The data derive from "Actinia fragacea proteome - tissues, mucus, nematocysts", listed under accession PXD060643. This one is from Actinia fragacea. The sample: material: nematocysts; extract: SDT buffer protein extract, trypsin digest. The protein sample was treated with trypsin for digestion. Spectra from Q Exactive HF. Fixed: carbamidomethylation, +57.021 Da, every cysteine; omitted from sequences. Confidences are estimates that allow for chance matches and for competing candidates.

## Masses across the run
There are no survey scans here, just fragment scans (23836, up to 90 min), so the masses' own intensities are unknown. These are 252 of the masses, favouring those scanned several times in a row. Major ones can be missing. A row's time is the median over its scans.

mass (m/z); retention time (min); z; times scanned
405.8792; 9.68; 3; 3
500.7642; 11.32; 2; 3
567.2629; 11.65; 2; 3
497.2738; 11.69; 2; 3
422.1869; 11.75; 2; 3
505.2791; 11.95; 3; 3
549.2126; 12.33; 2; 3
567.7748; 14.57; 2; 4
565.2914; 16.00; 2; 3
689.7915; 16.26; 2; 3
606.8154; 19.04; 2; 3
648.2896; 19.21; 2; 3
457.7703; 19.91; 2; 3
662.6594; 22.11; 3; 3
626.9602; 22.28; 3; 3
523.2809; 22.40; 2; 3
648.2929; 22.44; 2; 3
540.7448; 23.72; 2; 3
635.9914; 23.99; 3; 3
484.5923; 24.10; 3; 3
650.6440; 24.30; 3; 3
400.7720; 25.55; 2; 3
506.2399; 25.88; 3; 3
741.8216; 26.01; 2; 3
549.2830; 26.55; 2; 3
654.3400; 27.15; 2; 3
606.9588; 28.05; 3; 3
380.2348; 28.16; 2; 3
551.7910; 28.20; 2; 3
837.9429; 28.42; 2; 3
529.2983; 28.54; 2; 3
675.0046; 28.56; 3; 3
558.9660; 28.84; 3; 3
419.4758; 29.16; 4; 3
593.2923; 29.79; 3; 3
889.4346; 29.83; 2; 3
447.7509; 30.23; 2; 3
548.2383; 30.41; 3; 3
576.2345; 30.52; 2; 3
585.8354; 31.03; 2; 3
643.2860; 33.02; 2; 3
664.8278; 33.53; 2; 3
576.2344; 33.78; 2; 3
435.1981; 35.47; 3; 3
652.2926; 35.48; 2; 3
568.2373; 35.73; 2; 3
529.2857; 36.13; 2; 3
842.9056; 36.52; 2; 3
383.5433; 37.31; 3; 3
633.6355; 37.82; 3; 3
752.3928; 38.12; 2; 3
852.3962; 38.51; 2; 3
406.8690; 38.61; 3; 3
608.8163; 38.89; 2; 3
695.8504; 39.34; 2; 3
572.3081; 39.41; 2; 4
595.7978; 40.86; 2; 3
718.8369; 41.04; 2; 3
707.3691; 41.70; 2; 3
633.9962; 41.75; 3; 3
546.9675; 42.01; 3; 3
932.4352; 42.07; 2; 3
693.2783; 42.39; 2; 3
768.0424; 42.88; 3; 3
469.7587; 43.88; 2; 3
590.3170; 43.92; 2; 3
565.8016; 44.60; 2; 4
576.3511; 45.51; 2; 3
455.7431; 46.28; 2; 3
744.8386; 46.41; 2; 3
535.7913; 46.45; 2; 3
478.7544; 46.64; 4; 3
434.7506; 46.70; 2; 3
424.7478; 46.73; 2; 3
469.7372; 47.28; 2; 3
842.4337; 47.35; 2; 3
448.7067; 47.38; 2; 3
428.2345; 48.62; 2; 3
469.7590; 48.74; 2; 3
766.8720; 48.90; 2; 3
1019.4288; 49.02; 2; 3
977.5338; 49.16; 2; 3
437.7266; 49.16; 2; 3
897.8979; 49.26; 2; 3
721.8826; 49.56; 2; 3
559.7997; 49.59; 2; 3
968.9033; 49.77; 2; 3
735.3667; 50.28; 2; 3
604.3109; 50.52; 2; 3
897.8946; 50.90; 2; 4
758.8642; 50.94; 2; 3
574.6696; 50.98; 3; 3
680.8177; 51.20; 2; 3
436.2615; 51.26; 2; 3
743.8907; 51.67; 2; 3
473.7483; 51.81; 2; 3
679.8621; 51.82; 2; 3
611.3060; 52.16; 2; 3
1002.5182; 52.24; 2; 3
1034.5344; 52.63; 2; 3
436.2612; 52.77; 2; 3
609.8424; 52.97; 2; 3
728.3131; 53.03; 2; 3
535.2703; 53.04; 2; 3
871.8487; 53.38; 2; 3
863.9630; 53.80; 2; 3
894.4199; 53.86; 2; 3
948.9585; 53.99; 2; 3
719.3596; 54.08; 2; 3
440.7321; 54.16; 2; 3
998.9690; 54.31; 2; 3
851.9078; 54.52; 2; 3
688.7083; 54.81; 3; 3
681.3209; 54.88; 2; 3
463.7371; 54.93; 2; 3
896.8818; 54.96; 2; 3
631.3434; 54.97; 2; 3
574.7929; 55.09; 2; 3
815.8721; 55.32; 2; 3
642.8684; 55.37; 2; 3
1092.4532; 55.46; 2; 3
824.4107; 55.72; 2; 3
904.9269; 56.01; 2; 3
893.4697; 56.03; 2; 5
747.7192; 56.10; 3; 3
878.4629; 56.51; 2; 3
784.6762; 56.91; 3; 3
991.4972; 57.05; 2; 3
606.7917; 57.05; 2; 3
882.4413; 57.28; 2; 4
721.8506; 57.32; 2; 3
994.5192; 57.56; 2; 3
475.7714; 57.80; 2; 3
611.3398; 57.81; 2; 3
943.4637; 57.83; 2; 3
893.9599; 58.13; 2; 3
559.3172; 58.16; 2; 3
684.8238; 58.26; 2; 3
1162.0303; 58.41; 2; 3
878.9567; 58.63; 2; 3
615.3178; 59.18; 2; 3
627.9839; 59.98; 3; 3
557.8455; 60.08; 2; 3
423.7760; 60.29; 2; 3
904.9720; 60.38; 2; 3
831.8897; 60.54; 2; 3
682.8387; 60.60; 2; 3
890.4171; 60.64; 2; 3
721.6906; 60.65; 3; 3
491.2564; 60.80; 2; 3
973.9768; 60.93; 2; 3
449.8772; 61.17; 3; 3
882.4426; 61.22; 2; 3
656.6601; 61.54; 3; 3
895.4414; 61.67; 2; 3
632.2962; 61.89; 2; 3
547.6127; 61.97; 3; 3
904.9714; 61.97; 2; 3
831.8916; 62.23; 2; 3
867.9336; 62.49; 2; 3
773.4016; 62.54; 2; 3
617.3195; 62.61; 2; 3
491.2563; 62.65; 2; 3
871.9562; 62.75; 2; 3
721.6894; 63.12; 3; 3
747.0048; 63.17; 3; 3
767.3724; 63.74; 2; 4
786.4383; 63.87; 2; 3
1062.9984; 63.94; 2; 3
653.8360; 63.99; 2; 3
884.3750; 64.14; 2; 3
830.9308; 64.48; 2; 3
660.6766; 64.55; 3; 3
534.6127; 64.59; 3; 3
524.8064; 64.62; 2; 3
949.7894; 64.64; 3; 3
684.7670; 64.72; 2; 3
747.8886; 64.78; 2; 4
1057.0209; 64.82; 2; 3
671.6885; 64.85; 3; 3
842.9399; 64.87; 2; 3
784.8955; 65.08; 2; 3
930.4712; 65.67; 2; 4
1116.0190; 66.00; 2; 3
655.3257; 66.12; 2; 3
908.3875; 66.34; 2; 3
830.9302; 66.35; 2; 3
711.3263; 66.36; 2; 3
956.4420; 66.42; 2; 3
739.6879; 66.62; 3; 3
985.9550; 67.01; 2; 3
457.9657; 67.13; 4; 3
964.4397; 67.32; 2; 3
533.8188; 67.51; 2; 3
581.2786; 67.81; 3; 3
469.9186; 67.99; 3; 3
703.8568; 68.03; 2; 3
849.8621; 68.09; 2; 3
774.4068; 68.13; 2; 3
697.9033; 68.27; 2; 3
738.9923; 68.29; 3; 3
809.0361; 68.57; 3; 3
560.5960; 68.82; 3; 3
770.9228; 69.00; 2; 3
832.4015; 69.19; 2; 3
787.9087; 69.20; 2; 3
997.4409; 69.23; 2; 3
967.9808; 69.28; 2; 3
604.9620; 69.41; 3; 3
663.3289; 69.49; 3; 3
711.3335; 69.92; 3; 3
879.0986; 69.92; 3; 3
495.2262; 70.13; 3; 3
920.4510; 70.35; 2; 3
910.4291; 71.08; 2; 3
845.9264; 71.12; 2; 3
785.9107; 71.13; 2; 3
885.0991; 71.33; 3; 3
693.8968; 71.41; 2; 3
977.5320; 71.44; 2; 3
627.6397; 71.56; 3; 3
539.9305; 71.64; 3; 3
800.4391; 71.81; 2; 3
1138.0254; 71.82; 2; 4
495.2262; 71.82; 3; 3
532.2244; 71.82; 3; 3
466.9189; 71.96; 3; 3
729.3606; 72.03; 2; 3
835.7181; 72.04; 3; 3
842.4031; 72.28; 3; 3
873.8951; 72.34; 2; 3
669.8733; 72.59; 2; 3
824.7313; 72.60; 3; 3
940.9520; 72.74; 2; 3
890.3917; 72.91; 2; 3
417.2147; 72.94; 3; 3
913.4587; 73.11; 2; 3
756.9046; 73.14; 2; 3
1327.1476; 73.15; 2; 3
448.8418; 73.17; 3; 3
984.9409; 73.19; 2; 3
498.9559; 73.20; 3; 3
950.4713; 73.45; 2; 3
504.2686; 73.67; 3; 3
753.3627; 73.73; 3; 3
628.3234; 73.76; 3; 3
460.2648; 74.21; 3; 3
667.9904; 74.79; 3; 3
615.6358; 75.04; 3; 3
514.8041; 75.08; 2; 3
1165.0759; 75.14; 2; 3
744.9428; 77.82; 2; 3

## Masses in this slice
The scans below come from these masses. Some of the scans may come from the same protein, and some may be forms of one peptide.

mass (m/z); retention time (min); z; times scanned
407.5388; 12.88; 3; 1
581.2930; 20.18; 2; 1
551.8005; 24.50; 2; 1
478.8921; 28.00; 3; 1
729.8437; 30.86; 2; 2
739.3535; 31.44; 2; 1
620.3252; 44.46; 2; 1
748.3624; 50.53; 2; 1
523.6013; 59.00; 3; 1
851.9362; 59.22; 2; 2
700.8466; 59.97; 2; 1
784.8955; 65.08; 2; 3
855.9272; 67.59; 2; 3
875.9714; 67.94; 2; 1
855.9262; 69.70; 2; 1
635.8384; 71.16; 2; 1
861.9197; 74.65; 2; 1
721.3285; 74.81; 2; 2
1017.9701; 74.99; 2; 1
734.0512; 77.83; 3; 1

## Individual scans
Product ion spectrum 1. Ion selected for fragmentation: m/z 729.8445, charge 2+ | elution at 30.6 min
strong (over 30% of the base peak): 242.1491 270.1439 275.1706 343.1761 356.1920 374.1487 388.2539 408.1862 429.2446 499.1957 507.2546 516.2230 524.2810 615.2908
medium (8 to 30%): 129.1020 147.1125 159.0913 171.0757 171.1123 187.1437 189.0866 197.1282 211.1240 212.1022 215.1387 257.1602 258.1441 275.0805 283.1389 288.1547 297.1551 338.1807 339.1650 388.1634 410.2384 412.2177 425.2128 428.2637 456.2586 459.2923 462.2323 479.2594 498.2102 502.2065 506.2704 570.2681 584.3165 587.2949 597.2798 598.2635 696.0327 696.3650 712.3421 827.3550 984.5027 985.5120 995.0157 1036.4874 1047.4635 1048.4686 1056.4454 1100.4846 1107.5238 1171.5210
Peptide: STVASDM(ox)YEALQK
Posterior probability: 0.99
Close rivals: nothing close
Peaks accounted for: y2 (275.1706); b3-H2O (270.1439); y3 (388.2539); y2-NH3 (258.1441); b2 (189.0866); y1 (147.1125); y1-H2O (129.1020); b2-H2O (171.0757); y2-H2O (257.1602); y9 (1100.4846); y10 (1171.5210); b3 (288.1547); y9-CH4SO (1036.4874); y10-CH4SO (1107.5238); y4 (459.2923)

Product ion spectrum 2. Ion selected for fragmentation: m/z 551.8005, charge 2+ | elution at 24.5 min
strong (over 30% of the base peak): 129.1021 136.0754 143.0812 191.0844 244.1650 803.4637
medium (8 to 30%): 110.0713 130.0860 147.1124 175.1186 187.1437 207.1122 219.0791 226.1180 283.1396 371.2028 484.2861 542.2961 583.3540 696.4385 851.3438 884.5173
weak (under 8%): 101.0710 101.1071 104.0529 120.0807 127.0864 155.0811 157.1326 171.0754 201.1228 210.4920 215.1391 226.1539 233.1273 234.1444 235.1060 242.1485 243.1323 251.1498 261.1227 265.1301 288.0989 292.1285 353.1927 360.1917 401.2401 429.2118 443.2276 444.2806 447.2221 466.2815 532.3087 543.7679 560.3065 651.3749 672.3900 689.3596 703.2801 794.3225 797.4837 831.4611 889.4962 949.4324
Peptide: SMSTLVIHSK
Posterior probability: 0.99
Close rivals: nothing close
Peaks accounted for: y1-H2O (129.1021); a2 (191.0844); y8 (884.5173); y3 (371.2028); y1 (147.1124); b2 (219.0791); y5 (583.3540); y4 (484.2861); y6 (696.4385); imm H (110.0713); y1-NH3 (130.0860); y2 (234.1444); y7 (797.4837); imm M (104.0529); int. STLV (401.2401); y3-H2O (353.1927); imm K (101.1071); b3-H2O (288.0989)

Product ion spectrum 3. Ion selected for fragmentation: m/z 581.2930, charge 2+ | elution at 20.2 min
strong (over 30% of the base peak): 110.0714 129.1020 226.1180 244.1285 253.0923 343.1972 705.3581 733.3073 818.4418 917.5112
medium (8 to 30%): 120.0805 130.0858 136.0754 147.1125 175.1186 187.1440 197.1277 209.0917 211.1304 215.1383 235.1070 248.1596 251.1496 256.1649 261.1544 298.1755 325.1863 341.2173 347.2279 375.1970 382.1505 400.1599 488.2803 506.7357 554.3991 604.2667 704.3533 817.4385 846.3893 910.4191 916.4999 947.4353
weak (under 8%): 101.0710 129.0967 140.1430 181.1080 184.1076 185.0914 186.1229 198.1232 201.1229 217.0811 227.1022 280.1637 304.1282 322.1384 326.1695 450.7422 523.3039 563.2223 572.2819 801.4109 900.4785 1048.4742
Peptide: LTTIEGENER
Posterior probability: 0.99
Close rivals: nothing close
Peaks accounted for: y6 (733.3073); a2 (187.1440); y8 (947.4353); y5 (604.2667); b3-H2O (298.1755); y1 (175.1186); y7 (846.3893); b2 (215.1383); b2-H2O (197.1277); y9 (1048.4742); prec-H2O^2+ (572.2819)
Likely interfering peptide: DKVISELNNK (2+, m/z 580.32): y1 (147.1125); b2 (244.1285); y2 (261.1544); b3 (343.1972); y3 (375.1970); y4 (488.2803); y6 (704.3533); y7 (817.4385); y8 (916.4999)

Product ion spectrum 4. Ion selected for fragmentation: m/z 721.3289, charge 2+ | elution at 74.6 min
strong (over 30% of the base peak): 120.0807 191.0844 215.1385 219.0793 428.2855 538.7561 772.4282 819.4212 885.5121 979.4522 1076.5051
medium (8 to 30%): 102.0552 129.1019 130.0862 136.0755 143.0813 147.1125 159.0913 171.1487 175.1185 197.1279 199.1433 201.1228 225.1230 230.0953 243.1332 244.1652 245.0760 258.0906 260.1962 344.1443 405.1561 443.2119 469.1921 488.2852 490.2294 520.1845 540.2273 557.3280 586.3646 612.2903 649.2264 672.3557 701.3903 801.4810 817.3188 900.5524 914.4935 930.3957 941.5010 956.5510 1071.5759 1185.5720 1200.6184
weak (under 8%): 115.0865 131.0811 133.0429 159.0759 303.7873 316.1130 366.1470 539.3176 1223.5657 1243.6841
Peptide: SMFPCFDEPALK
Posterior probability: 0.99
Close rivals: nothing close
Peaks accounted for: y9^2+ (538.7561); imm F (120.0807); y9 (1076.5051); b2 (219.0793); a2 (191.0844); y4 (428.2855); y8 (979.4522); y7 (819.4212); int. PC (258.0906); y1 (147.1125); y1-H2O (129.1019); int. PCFDE (649.2264); y10^2+ (612.2903); y5 (557.3280); y6 (672.3557); imm E (102.0552); int. DE (245.0760); int. PCFD (520.1845); int. PC-CO (230.0953); y1-NH3 (130.0862); y2 (260.1962); int. FPC (405.1561); y8^2+ (490.2294); y5-H2O (539.3176); y10 (1223.5657); b3 (366.1470); imm C(cam) (133.0429)
Likely interfering peptide: ELEDALADLNIAR (2+, m/z 721.88): y1 (175.1185); b2 (243.1332); y5 (586.3646); y6 (701.3903); y7 (772.4282); y8 (885.5121); y9 (956.5510); y10 (1071.5759); y11 (1200.6184)

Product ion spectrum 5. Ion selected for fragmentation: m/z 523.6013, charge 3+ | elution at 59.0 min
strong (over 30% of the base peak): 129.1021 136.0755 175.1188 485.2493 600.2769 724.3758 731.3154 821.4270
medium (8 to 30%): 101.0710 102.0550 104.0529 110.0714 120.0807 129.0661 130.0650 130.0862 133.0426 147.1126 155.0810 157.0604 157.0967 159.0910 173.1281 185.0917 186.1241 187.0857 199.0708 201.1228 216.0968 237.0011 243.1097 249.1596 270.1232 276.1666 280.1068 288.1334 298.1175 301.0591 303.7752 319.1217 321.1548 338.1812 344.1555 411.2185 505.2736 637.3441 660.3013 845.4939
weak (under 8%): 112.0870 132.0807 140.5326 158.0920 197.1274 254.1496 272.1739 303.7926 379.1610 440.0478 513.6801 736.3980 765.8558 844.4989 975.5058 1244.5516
Peptide: TNQIGYAPSIWYR
Posterior probability: 0.99
Close rivals: nothing close
Peaks accounted for: imm Y (136.0755); y5 (724.3758); y6 (821.4270); y1 (175.1188); y6^2+ (411.2185); y4 (637.3441); imm W (159.0910); y2 (338.1812); b3 (344.1555); imm Q (101.0710); b6-NH3 (660.3013); b2 (216.0968); y2-NH3 (321.1548); b2-NH3 (199.0708); imm R-NH3 (112.0870); y1-NH3 (158.0920)

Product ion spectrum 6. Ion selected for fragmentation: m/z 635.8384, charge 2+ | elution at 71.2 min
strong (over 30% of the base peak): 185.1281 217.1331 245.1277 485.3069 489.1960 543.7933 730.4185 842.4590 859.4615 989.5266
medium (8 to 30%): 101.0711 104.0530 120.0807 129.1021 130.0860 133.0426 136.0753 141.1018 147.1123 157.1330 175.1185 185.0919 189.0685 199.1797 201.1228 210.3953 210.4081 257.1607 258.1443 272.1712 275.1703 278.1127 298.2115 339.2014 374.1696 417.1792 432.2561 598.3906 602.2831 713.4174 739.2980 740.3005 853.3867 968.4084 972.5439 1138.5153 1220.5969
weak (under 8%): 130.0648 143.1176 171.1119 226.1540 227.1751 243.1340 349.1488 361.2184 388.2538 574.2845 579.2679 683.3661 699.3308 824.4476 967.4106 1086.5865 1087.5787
Peptide: (ac)-AAPFEDIPLQK
Posterior probability: 0.99
Close rivals: nothing close
Peaks accounted for: y4 (485.3069); y8 (989.5266); int. PFED (489.1960); y7 (842.4590); y9^2+ (543.7933); y1-H2O (129.1021); imm F (120.0807); y5 (598.3906); int. PFEDI (602.2831); int. PLQ (339.2014); y1 (147.1123); y6 (713.4174); y2-NH3 (258.1443); y1-NH3 (130.0860); int. PFE (374.1696); y2 (275.1703); b2 (185.0919); imm Q (101.0711); y2-H2O (257.1607); y7-H2O (824.4476); y9 (1086.5865); y3 (388.2538); int. PFEDIP (699.3308)

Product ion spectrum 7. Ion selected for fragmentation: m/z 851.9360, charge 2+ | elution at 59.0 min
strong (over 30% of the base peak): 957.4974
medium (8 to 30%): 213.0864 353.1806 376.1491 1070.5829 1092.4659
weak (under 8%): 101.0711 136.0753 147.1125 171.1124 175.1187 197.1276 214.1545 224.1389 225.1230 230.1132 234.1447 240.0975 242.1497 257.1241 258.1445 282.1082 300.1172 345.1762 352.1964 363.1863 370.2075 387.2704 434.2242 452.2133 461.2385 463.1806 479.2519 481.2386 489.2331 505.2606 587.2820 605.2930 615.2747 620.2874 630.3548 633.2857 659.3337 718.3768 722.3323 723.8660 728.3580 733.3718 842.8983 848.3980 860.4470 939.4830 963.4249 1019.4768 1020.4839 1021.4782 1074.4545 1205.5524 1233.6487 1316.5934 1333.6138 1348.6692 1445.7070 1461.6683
Peptide: LGSPDYIPTEQDVLR
Posterior probability: 0.99
Close rivals: nothing close
Peaks accounted for: y8 (957.4974); int. PDY (376.1491); y9 (1070.5829); int. PD (213.0864); int. PDYI (489.2331); y10 (1233.6487); b6-H2O (615.2747); b6 (633.2857); imm Q (101.0711); y11 (1348.6692); y1 (175.1187); y8^2+ (479.2519); y3 (387.2704); b7-H2O (728.3580); a6 (605.2930); int. SPD (300.1172); int. SPDY (463.1806); y8-H2O (939.4830); b12 (1316.5934); y7 (860.4470); y5 (630.3548); b5-H2O (452.2133); imm Y (136.0753); int. SPD-H2O (282.1082); b2 (171.1124); b3 (258.1445)

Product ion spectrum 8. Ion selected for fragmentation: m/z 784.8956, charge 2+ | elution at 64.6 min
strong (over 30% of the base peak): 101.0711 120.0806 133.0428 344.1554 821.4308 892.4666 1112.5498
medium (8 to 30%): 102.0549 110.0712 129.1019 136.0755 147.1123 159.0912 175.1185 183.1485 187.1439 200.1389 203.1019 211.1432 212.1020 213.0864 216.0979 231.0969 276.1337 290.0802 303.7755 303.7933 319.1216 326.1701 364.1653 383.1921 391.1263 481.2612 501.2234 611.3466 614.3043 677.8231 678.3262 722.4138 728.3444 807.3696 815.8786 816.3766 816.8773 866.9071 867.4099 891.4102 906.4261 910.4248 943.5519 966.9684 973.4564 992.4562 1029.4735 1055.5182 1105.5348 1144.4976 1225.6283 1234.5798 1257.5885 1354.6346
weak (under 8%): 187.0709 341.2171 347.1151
Same neutral mass as scan 5, in a different charge state, but 6 min later. Shared peaks include scan 5's b2, b3, y1 and y6.
Peptide: TNQIGYAPSIWYR
Posterior probability: 0.99
Close rivals: nothing close
Peaks accounted for: y9 (1112.5498); b3 (344.1554); y6 (821.4308); imm Q (101.0711); y7 (892.4666); y10 (1225.6283); imm Y (136.0755); y1 (175.1185); b2 (216.0979); y8 (1055.5182); imm W (159.0912)
Likely interfering peptide: TECWGSPNGQEITYNLHGCK (3+, m/z 784.34): y1 (147.1123); b2 (231.0969); y3 (364.1653); b3 (391.1263); y4 (501.2234); y5 (614.3043); y6 (728.3444); y7 (891.4102); y8 (992.4562); y10 (1234.5798)

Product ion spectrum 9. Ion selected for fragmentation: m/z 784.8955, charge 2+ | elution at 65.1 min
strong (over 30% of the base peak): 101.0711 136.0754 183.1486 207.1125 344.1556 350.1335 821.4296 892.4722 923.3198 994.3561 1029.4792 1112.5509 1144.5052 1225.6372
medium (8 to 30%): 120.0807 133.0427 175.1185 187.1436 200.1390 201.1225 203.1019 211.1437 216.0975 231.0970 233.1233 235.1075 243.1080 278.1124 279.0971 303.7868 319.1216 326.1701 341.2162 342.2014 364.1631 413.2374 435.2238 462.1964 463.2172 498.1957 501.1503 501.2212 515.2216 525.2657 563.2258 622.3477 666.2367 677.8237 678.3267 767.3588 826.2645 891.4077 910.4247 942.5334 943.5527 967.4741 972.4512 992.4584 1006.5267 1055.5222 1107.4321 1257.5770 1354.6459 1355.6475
The same precursor as scan 8. Shared peaks include that scan's b2, b3, y1, y6, y7, y8, y9 and y10.
Peptide: TNQIGYAPSIWYR
Posterior probability: 0.99
Close rivals: nothing close
Peaks accounted for: y9 (1112.5509); y6 (821.4296); y10 (1225.6372); imm Y (136.0754); y7 (892.4722); imm Q (101.0711); b3 (344.1556); y8 (1055.5222); b2 (216.0975); y1 (175.1185)
Likely interfering peptide: TECWGSPNGQEITYNLHGCK (3+, m/z 784.34): b2 (231.0970); y3 (364.1631); y4 (501.2212); y7 (891.4077); y8 (992.4584)

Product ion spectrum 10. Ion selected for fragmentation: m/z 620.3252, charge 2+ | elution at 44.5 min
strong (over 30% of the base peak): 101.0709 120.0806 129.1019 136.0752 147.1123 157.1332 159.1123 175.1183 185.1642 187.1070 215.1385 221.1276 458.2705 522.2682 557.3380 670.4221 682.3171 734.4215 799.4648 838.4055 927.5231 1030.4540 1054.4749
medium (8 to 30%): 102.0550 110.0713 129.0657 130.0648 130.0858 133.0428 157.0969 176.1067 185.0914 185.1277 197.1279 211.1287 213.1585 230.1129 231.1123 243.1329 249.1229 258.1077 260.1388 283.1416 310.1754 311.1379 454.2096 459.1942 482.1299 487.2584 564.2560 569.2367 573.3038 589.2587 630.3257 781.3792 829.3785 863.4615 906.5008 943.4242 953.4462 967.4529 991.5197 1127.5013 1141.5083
Peptide: FTQELVSIM(ox)R
Posterior probability: 0.99
Close rivals: nothing close
Peaks accounted for: imm F (120.0806); y1 (175.1183); imm Q (101.0709); y4 (522.2682); a2 (221.1276); y7-CH4SO (799.4648); y5-CH4SO (557.3380); y8-CH4SO (927.5231); y6-CH4SO (670.4221); y4-CH4SO (458.2705); y6 (734.4215); y7 (863.4615); imm E (102.0550); y8-H2O^2+ (487.2584); y8 (991.5197); b2-H2O (231.1123); b2 (249.1229)
Likely interfering peptide: VSSEGVIDCFK (2+, m/z 620.80): y1 (147.1123); b2 (187.1070); y3 (454.2096); y4 (569.2367); y5 (682.3171); y7 (838.4055); y8 (967.4529); y10 (1141.5083)

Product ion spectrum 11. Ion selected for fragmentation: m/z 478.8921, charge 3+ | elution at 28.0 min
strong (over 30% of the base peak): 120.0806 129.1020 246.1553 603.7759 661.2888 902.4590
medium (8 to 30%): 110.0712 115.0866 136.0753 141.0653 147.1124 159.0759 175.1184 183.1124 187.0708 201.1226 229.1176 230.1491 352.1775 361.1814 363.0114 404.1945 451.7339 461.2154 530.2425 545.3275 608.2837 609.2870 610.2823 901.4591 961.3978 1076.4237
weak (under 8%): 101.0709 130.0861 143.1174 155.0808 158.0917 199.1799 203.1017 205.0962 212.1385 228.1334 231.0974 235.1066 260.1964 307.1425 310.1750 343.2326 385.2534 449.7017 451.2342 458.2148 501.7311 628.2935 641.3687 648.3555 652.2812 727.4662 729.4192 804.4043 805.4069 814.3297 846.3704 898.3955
Peptide: IDFGSPDRADDAR
Posterior probability: 0.99
Close rivals: nothing close
Peaks accounted for: y2 (246.1553); imm F (120.0806); y11^2+ (603.7759); y12^2+ (661.2888); a2 (201.1226); y10^2+ (530.2425); y1 (175.1184); b2 (229.1176); y3 (361.1814); y6^2+ (352.1775); y12-H2O^2+ (652.2812); y8-NH3^2+ (449.7017); y1-NH3 (158.0917); y8-NH3 (898.3955); y8^2+ (458.2148); int. FG (205.0962); y9^2+ (501.7311)
Likely interfering peptide: ADDTKPPVFGPCK (3+, m/z 477.90): y1 (147.1124); b2 (187.0708); y2 (307.1425); y3 (404.1945); y4 (461.2154); y5 (608.2837); b6 (628.2935); y7 (804.4043); y8 (901.4591)

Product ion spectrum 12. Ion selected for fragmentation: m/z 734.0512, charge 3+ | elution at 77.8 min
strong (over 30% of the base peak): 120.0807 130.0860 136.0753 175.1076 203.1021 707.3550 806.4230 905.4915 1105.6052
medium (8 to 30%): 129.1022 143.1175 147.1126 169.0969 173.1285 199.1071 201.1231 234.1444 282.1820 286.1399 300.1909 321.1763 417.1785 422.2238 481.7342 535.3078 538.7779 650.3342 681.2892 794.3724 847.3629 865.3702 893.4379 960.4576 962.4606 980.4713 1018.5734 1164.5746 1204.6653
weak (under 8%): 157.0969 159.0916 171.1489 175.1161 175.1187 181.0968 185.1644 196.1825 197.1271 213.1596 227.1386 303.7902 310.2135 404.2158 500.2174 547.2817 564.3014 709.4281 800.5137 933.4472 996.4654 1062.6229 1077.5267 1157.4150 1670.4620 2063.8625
Peptide: TTPTMSTYLVSIVVGDLTSSK
Posterior probability: 0.99
Close rivals: nothing close
Peaks accounted for: y7 (707.3550); y8 (806.4230); y9 (905.4915); b2 (203.1021); a2 (175.1076); imm Y (136.0753); y1-NH3 (130.0860); y11 (1105.6052); y5 (535.3078); int. PTMSTY (681.2892); y3 (321.1763); int. SI (201.1231); int. SI-CO (173.1285); y6 (650.3342); y4 (422.2238); y1 (147.1126); y1-H2O (129.1022); int. LVS (300.1909); y2 (234.1444); int. LVS-H2O (282.1820); y12 (1204.6653); b8-H2O (865.3702); int. GDL (286.1399); y10 (1018.5734); int. PTMS (417.1785); int. TP (199.1071); int. VG (157.0969); b9 (996.4654); y4-H2O (404.2158); int. LV (213.1596); int. TP-H2O (181.0968); b10-H2O (1077.5267); int. LV-CO (185.1644)

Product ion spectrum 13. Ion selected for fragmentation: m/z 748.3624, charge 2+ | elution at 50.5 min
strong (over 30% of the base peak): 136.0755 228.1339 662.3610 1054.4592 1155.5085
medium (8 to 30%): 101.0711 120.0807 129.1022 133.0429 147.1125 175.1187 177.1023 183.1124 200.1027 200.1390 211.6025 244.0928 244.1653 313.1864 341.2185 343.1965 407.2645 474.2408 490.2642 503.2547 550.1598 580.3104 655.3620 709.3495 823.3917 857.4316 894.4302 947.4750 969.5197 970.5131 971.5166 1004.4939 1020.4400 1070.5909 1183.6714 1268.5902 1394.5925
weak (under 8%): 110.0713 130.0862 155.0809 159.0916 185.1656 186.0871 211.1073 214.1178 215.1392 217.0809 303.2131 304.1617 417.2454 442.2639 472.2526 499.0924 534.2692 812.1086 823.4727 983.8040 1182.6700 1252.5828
Peptide: INITCANEYLER
Posterior probability: 0.99
Close rivals: nothing close
Peaks accounted for: b2 (228.1339); y9 (1155.5085); imm Y (136.0755); y8 (1054.4592); y6 (823.3917); y10 (1268.5902); y7 (894.4302); y1 (175.1187); a2 (200.1390); y4 (580.3104); b3 (341.2185); imm C(cam) (133.0429); int. NE (244.0928); y5 (709.3495); int. IT (215.1392); y3 (417.2454); int. AN (186.0871); b2-NH3 (211.1073); y2 (304.1617); b4 (442.2639)

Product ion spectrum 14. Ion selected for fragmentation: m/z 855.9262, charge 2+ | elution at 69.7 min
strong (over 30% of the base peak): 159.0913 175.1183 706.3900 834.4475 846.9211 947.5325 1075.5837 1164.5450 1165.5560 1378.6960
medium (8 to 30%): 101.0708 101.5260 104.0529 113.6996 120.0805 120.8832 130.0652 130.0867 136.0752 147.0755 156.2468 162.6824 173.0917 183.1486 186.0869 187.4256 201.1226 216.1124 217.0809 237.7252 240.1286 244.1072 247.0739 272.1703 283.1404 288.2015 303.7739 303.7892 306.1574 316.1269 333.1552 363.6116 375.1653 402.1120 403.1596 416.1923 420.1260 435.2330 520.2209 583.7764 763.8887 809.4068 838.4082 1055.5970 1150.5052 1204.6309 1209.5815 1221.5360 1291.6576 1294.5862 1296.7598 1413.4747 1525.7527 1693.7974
Peptide: none found

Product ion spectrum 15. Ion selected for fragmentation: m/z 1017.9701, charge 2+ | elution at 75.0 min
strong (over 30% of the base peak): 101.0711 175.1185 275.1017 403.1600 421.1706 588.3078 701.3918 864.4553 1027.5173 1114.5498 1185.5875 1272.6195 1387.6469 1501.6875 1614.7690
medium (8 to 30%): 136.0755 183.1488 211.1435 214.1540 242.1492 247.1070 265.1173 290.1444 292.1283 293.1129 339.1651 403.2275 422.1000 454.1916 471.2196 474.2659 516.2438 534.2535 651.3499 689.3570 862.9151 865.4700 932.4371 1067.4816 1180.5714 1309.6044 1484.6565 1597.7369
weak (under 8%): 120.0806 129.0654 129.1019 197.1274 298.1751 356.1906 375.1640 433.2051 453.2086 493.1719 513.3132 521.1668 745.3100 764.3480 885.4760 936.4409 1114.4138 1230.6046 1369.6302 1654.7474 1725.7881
Peptide: EYQLNDSASYYLNALDR
Posterior probability: 0.99
Close rivals: nothing close
Peaks accounted for: y13 (1501.6875); y9 (1114.5498); b3-H2O (403.1600); y11 (1272.6195); imm Q (101.0711); y12 (1387.6469); b3 (421.1706); y7 (864.4553); y14 (1614.7690); y10 (1185.5875); y1 (175.1185); y6 (701.3918); y8 (1027.5173); y5 (588.3078); b2-H2O (275.1017); a2 (265.1173); int. YQ (292.1283); y4 (474.2659); imm Y (136.0755); y13-NH3 (1484.6565); y3 (403.2275); y2 (290.1444); b2 (293.1129); b4 (534.2535); b4-H2O (516.2438); y15-H2O^2+ (862.9151); int. QLND (471.2196); int. QL-CO (214.1540); y14-NH3 (1597.7369); int. QL (242.1492); b6-H2O (745.3100); y12-H2O (1369.6302); int. QLN (356.1906); y15-NH3 (1725.7881)

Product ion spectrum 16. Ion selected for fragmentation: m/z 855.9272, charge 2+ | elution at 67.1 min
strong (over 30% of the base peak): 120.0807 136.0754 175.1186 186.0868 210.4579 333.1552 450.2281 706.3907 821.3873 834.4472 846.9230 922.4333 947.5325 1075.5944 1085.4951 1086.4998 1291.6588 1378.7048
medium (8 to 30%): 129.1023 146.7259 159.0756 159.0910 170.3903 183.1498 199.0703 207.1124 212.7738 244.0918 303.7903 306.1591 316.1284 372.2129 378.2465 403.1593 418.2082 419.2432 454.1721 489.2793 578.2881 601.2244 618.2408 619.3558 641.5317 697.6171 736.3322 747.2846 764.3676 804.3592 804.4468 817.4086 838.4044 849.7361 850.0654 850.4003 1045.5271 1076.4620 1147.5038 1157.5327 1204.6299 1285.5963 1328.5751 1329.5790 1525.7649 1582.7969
Peptide: none found

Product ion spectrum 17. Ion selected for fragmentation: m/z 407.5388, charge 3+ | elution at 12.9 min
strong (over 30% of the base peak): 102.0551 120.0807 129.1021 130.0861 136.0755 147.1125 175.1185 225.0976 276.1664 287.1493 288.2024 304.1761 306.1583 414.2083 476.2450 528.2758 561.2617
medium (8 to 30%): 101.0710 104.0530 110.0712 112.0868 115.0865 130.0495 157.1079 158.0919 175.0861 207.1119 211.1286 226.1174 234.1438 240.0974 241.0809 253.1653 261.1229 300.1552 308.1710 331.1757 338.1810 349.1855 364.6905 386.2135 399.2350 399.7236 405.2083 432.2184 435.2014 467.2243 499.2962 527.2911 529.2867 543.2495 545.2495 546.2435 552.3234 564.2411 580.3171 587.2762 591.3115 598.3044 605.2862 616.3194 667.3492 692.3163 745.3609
Peptide: FRPQSEAETR
Posterior probability: 0.99
Close rivals: nothing close
Peaks accounted for: y1 (175.1185); y4 (476.2450); imm E (102.0551); imm F (120.0807); y2 (276.1664); b2-NH3 (287.1493); b2 (304.1761); y3 (405.2083); y1-NH3 (158.0919); y6 (692.3163); y5 (605.2862); b4 (529.2867); b5-H2O (598.3044); y5-H2O (587.2762); imm Q (101.0710); imm R-NH3 (112.0868); b5 (616.3194); y1-H2O (157.1079); b6 (745.3609)

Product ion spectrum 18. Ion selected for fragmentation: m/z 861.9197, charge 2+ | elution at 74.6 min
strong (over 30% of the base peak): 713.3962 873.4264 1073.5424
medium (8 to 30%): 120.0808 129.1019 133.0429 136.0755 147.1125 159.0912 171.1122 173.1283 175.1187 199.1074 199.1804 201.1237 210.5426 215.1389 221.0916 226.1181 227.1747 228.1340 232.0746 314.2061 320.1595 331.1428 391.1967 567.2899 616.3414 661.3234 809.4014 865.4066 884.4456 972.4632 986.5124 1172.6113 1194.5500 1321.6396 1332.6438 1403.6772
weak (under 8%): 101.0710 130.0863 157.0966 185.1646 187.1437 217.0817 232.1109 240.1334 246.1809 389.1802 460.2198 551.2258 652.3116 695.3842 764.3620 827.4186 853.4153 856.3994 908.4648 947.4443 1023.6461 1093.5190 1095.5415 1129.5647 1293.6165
Peptide: YGVACVSLCPPSWVK
Posterior probability: 0.99
Close rivals: nothing close
Peaks accounted for: y6 (713.3962); y9 (1073.5424); y7 (873.4264); b3 (320.1595); imm Y (136.0755); y10 (1172.6113); y11 (1332.6438); b2 (221.0916); y12 (1403.6772); y1-H2O (129.1019); y8 (986.5124); int. SL (201.1237); int. VA (171.1122); y1 (147.1125); imm W (159.0912); y5 (616.3414); int. VAC (331.1428); int. PPSWV (567.2899); int. GVA (228.1340); int. AC (232.0746); b4 (391.1967); imm C(cam) (133.0429); int. SL-CO (173.1283); y1-NH3 (130.0863); int. CVSL (460.2198); b5 (551.2258); y6-H2O (695.3842); y2 (246.1809); int. GV (157.0966); y7-NH3 (856.3994)

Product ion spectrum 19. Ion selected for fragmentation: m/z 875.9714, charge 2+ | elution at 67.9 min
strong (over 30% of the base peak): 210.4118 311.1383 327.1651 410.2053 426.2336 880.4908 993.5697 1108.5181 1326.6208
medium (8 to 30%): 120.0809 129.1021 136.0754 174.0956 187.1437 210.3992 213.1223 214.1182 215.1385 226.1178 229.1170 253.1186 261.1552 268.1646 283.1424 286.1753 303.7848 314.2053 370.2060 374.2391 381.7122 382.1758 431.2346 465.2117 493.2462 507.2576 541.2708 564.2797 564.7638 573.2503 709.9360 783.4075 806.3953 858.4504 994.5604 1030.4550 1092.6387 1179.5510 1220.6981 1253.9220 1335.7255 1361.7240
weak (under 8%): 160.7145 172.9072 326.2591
Peptide: ITSNDQVLPYFVINK
Posterior probability: 0.99
Close rivals: nothing close
Peaks accounted for: int. YFV (410.2053); y7 (880.4908); y8 (993.5697); b2 (215.1385); y2 (261.1552); imm F (120.0809); a2 (187.1437); int. PYFV (507.2576); imm Y (136.0754); y1-H2O (129.1021); y3 (374.2391); y11 (1335.7255); y10 (1220.6981); y9 (1092.6387)

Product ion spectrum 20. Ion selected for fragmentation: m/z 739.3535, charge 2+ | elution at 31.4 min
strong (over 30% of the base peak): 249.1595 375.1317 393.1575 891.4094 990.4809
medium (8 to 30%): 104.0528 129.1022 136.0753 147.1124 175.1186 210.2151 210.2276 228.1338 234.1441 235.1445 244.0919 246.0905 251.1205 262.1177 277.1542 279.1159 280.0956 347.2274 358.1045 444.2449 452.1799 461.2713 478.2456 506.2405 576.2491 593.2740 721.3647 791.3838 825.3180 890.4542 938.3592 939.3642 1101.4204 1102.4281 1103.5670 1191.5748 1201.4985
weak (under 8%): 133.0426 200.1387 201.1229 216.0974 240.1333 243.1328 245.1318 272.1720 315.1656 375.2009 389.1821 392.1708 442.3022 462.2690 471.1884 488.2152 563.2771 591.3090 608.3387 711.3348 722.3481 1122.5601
Peptide: MNEIVGNEETVSR
Posterior probability: 0.99
Close rivals: nothing close
Peaks accounted for: y8 (891.4094); y9 (990.4809); b3 (375.1317); b2 (246.0905); y1 (175.1186); imm M (104.0528); y10 (1103.5670); b3-NH3 (358.1045); y5 (591.3090); b4-NH3 (471.1884); y4 (462.2690); b4 (488.2152)

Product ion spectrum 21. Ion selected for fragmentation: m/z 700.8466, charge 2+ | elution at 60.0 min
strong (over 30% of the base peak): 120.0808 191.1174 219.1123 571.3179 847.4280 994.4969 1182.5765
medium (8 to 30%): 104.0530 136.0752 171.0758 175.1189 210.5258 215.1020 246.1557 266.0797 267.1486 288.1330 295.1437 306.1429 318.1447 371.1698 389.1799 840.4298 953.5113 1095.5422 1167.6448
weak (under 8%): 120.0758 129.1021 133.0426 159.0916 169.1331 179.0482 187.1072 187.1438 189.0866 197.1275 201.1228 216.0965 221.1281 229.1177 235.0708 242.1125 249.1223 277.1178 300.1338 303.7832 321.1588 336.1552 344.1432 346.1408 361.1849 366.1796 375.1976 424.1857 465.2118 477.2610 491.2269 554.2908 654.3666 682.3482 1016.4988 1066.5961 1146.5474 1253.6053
Peptide: FASTFFEPVEAR
Posterior probability: 0.99
Close rivals: nothing close
Peaks accounted for: imm F (120.0808); y7 (847.4280); y5 (571.3179); y8 (994.4969); b2 (219.1123); a2 (191.1174); y10 (1182.5765); y2 (246.1557); y9 (1095.5422); y1 (175.1189); int. STF-H2O (318.1447); b4-H2O (389.1799); int. FF (295.1437); b3-H2O (288.1330); b3 (306.1429); int. FF-CO (267.1486); int. ST-H2O (171.0758); y11 (1253.6053); y6-H2O (682.3482); y5-NH3 (554.2908); int. TF-CO (221.1281); int. TF (249.1223); int. FE (277.1178); int. PV-CO (169.1331); y3 (375.1976); int. STF (336.1552); int. PV (197.1275); int. VE (229.1177); int. FFE (424.1857); int. ST (189.0866); int. VE-CO (201.1228)

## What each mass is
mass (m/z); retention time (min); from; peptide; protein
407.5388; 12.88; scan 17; FRPQSEAETR; Kinesin heavy chain (A0A6P8I266)
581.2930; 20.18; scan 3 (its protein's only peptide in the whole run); LTTIEGENER; Protein Hook homolog 3 (A0A6P8J0T6) (rests on one peptide)
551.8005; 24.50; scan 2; SMSTLVIHSK; Aminopeptidase (A0A6P8IPN2)
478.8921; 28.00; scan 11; IDFGSPDRADDAR; Guanine nucleotide-binding protein G(I) subunit alpha (A0A6P8IXW1)
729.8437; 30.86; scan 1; STVASDM(ox)YEALQK; Aminopeptidase (A0A6P8IPN2)
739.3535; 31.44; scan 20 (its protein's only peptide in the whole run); MNEIVGNEETVSR; Replication factor C subunit 2 (A0A6P8HVS9) (rests on one peptide)
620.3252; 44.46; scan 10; FTQELVSIM(ox)R; Guanine nucleotide-binding protein G(I) subunit alpha (A0A6P8IXW1)
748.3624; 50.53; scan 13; INITCANEYLER; Sodium-dependent multivitamin transporter-like (A0A6P8IIC4)
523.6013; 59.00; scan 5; TNQIGYAPSIWYR; Uncharacterized protein LOC116307667 (A0A6P8J2L5)
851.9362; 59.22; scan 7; LGSPDYIPTEQDVLR; Guanine nucleotide-binding protein G(I) subunit alpha (A0A6P8IXW1)
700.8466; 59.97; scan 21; FASTFFEPVEAR; Aminopeptidase (A0A6P8IPN2)
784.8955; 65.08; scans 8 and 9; TNQIGYAPSIWYR; Uncharacterized protein LOC116307667 (A0A6P8J2L5)
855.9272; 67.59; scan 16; unknown; -
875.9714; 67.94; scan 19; ITSNDQVLPYFVINK; Sodium-dependent multivitamin transporter-like (A0A6P8IIC4)
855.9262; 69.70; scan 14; unknown; -
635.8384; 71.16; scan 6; (ac)-AAPFEDIPLQK; Aminopeptidase (A0A6P8IPN2)
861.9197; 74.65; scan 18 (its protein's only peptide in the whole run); YGVACVSLCPPSWVK; Zonadhesin-like isoform X1 (A0A6P8H8I3) (rests on one peptide)
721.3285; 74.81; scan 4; SMFPCFDEPALK; Aminopeptidase (A0A6P8IPN2)
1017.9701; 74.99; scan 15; EYQLNDSASYYLNALDR; Guanine nucleotide-binding protein G(I) subunit alpha (A0A6P8IXW1)
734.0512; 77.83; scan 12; TTPTMSTYLVSIVVGDLTSSK; Aminopeptidase (A0A6P8IPN2)

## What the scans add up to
- Scans 1, 2, 4, 6, 12 and 21: 6 peptides of Aminopeptidase (LOC116303099, A0A6P8IPN2, Actinia tenebrosa). These scans cover residues 2-12, 139-148, 221-244, 281-301 and 518-530 of its 778 residues.
- Scans 7, 10, 11 and 15: 4 peptides of Guanine nucleotide-binding protein G(I) subunit alpha (LOC116305144, A0A6P8IXW1, Actinia tenebrosa). These scans cover residues 93-105, 119-128 and 145-176 of its 354 residues.
- Scans 13 and 19: 2 peptides of Sodium-dependent multivitamin transporter-like (LOC116301489, A0A6P8IIC4, Actinia tenebrosa). These scans cover residues 106-117 and 312-326 of its 612 residues.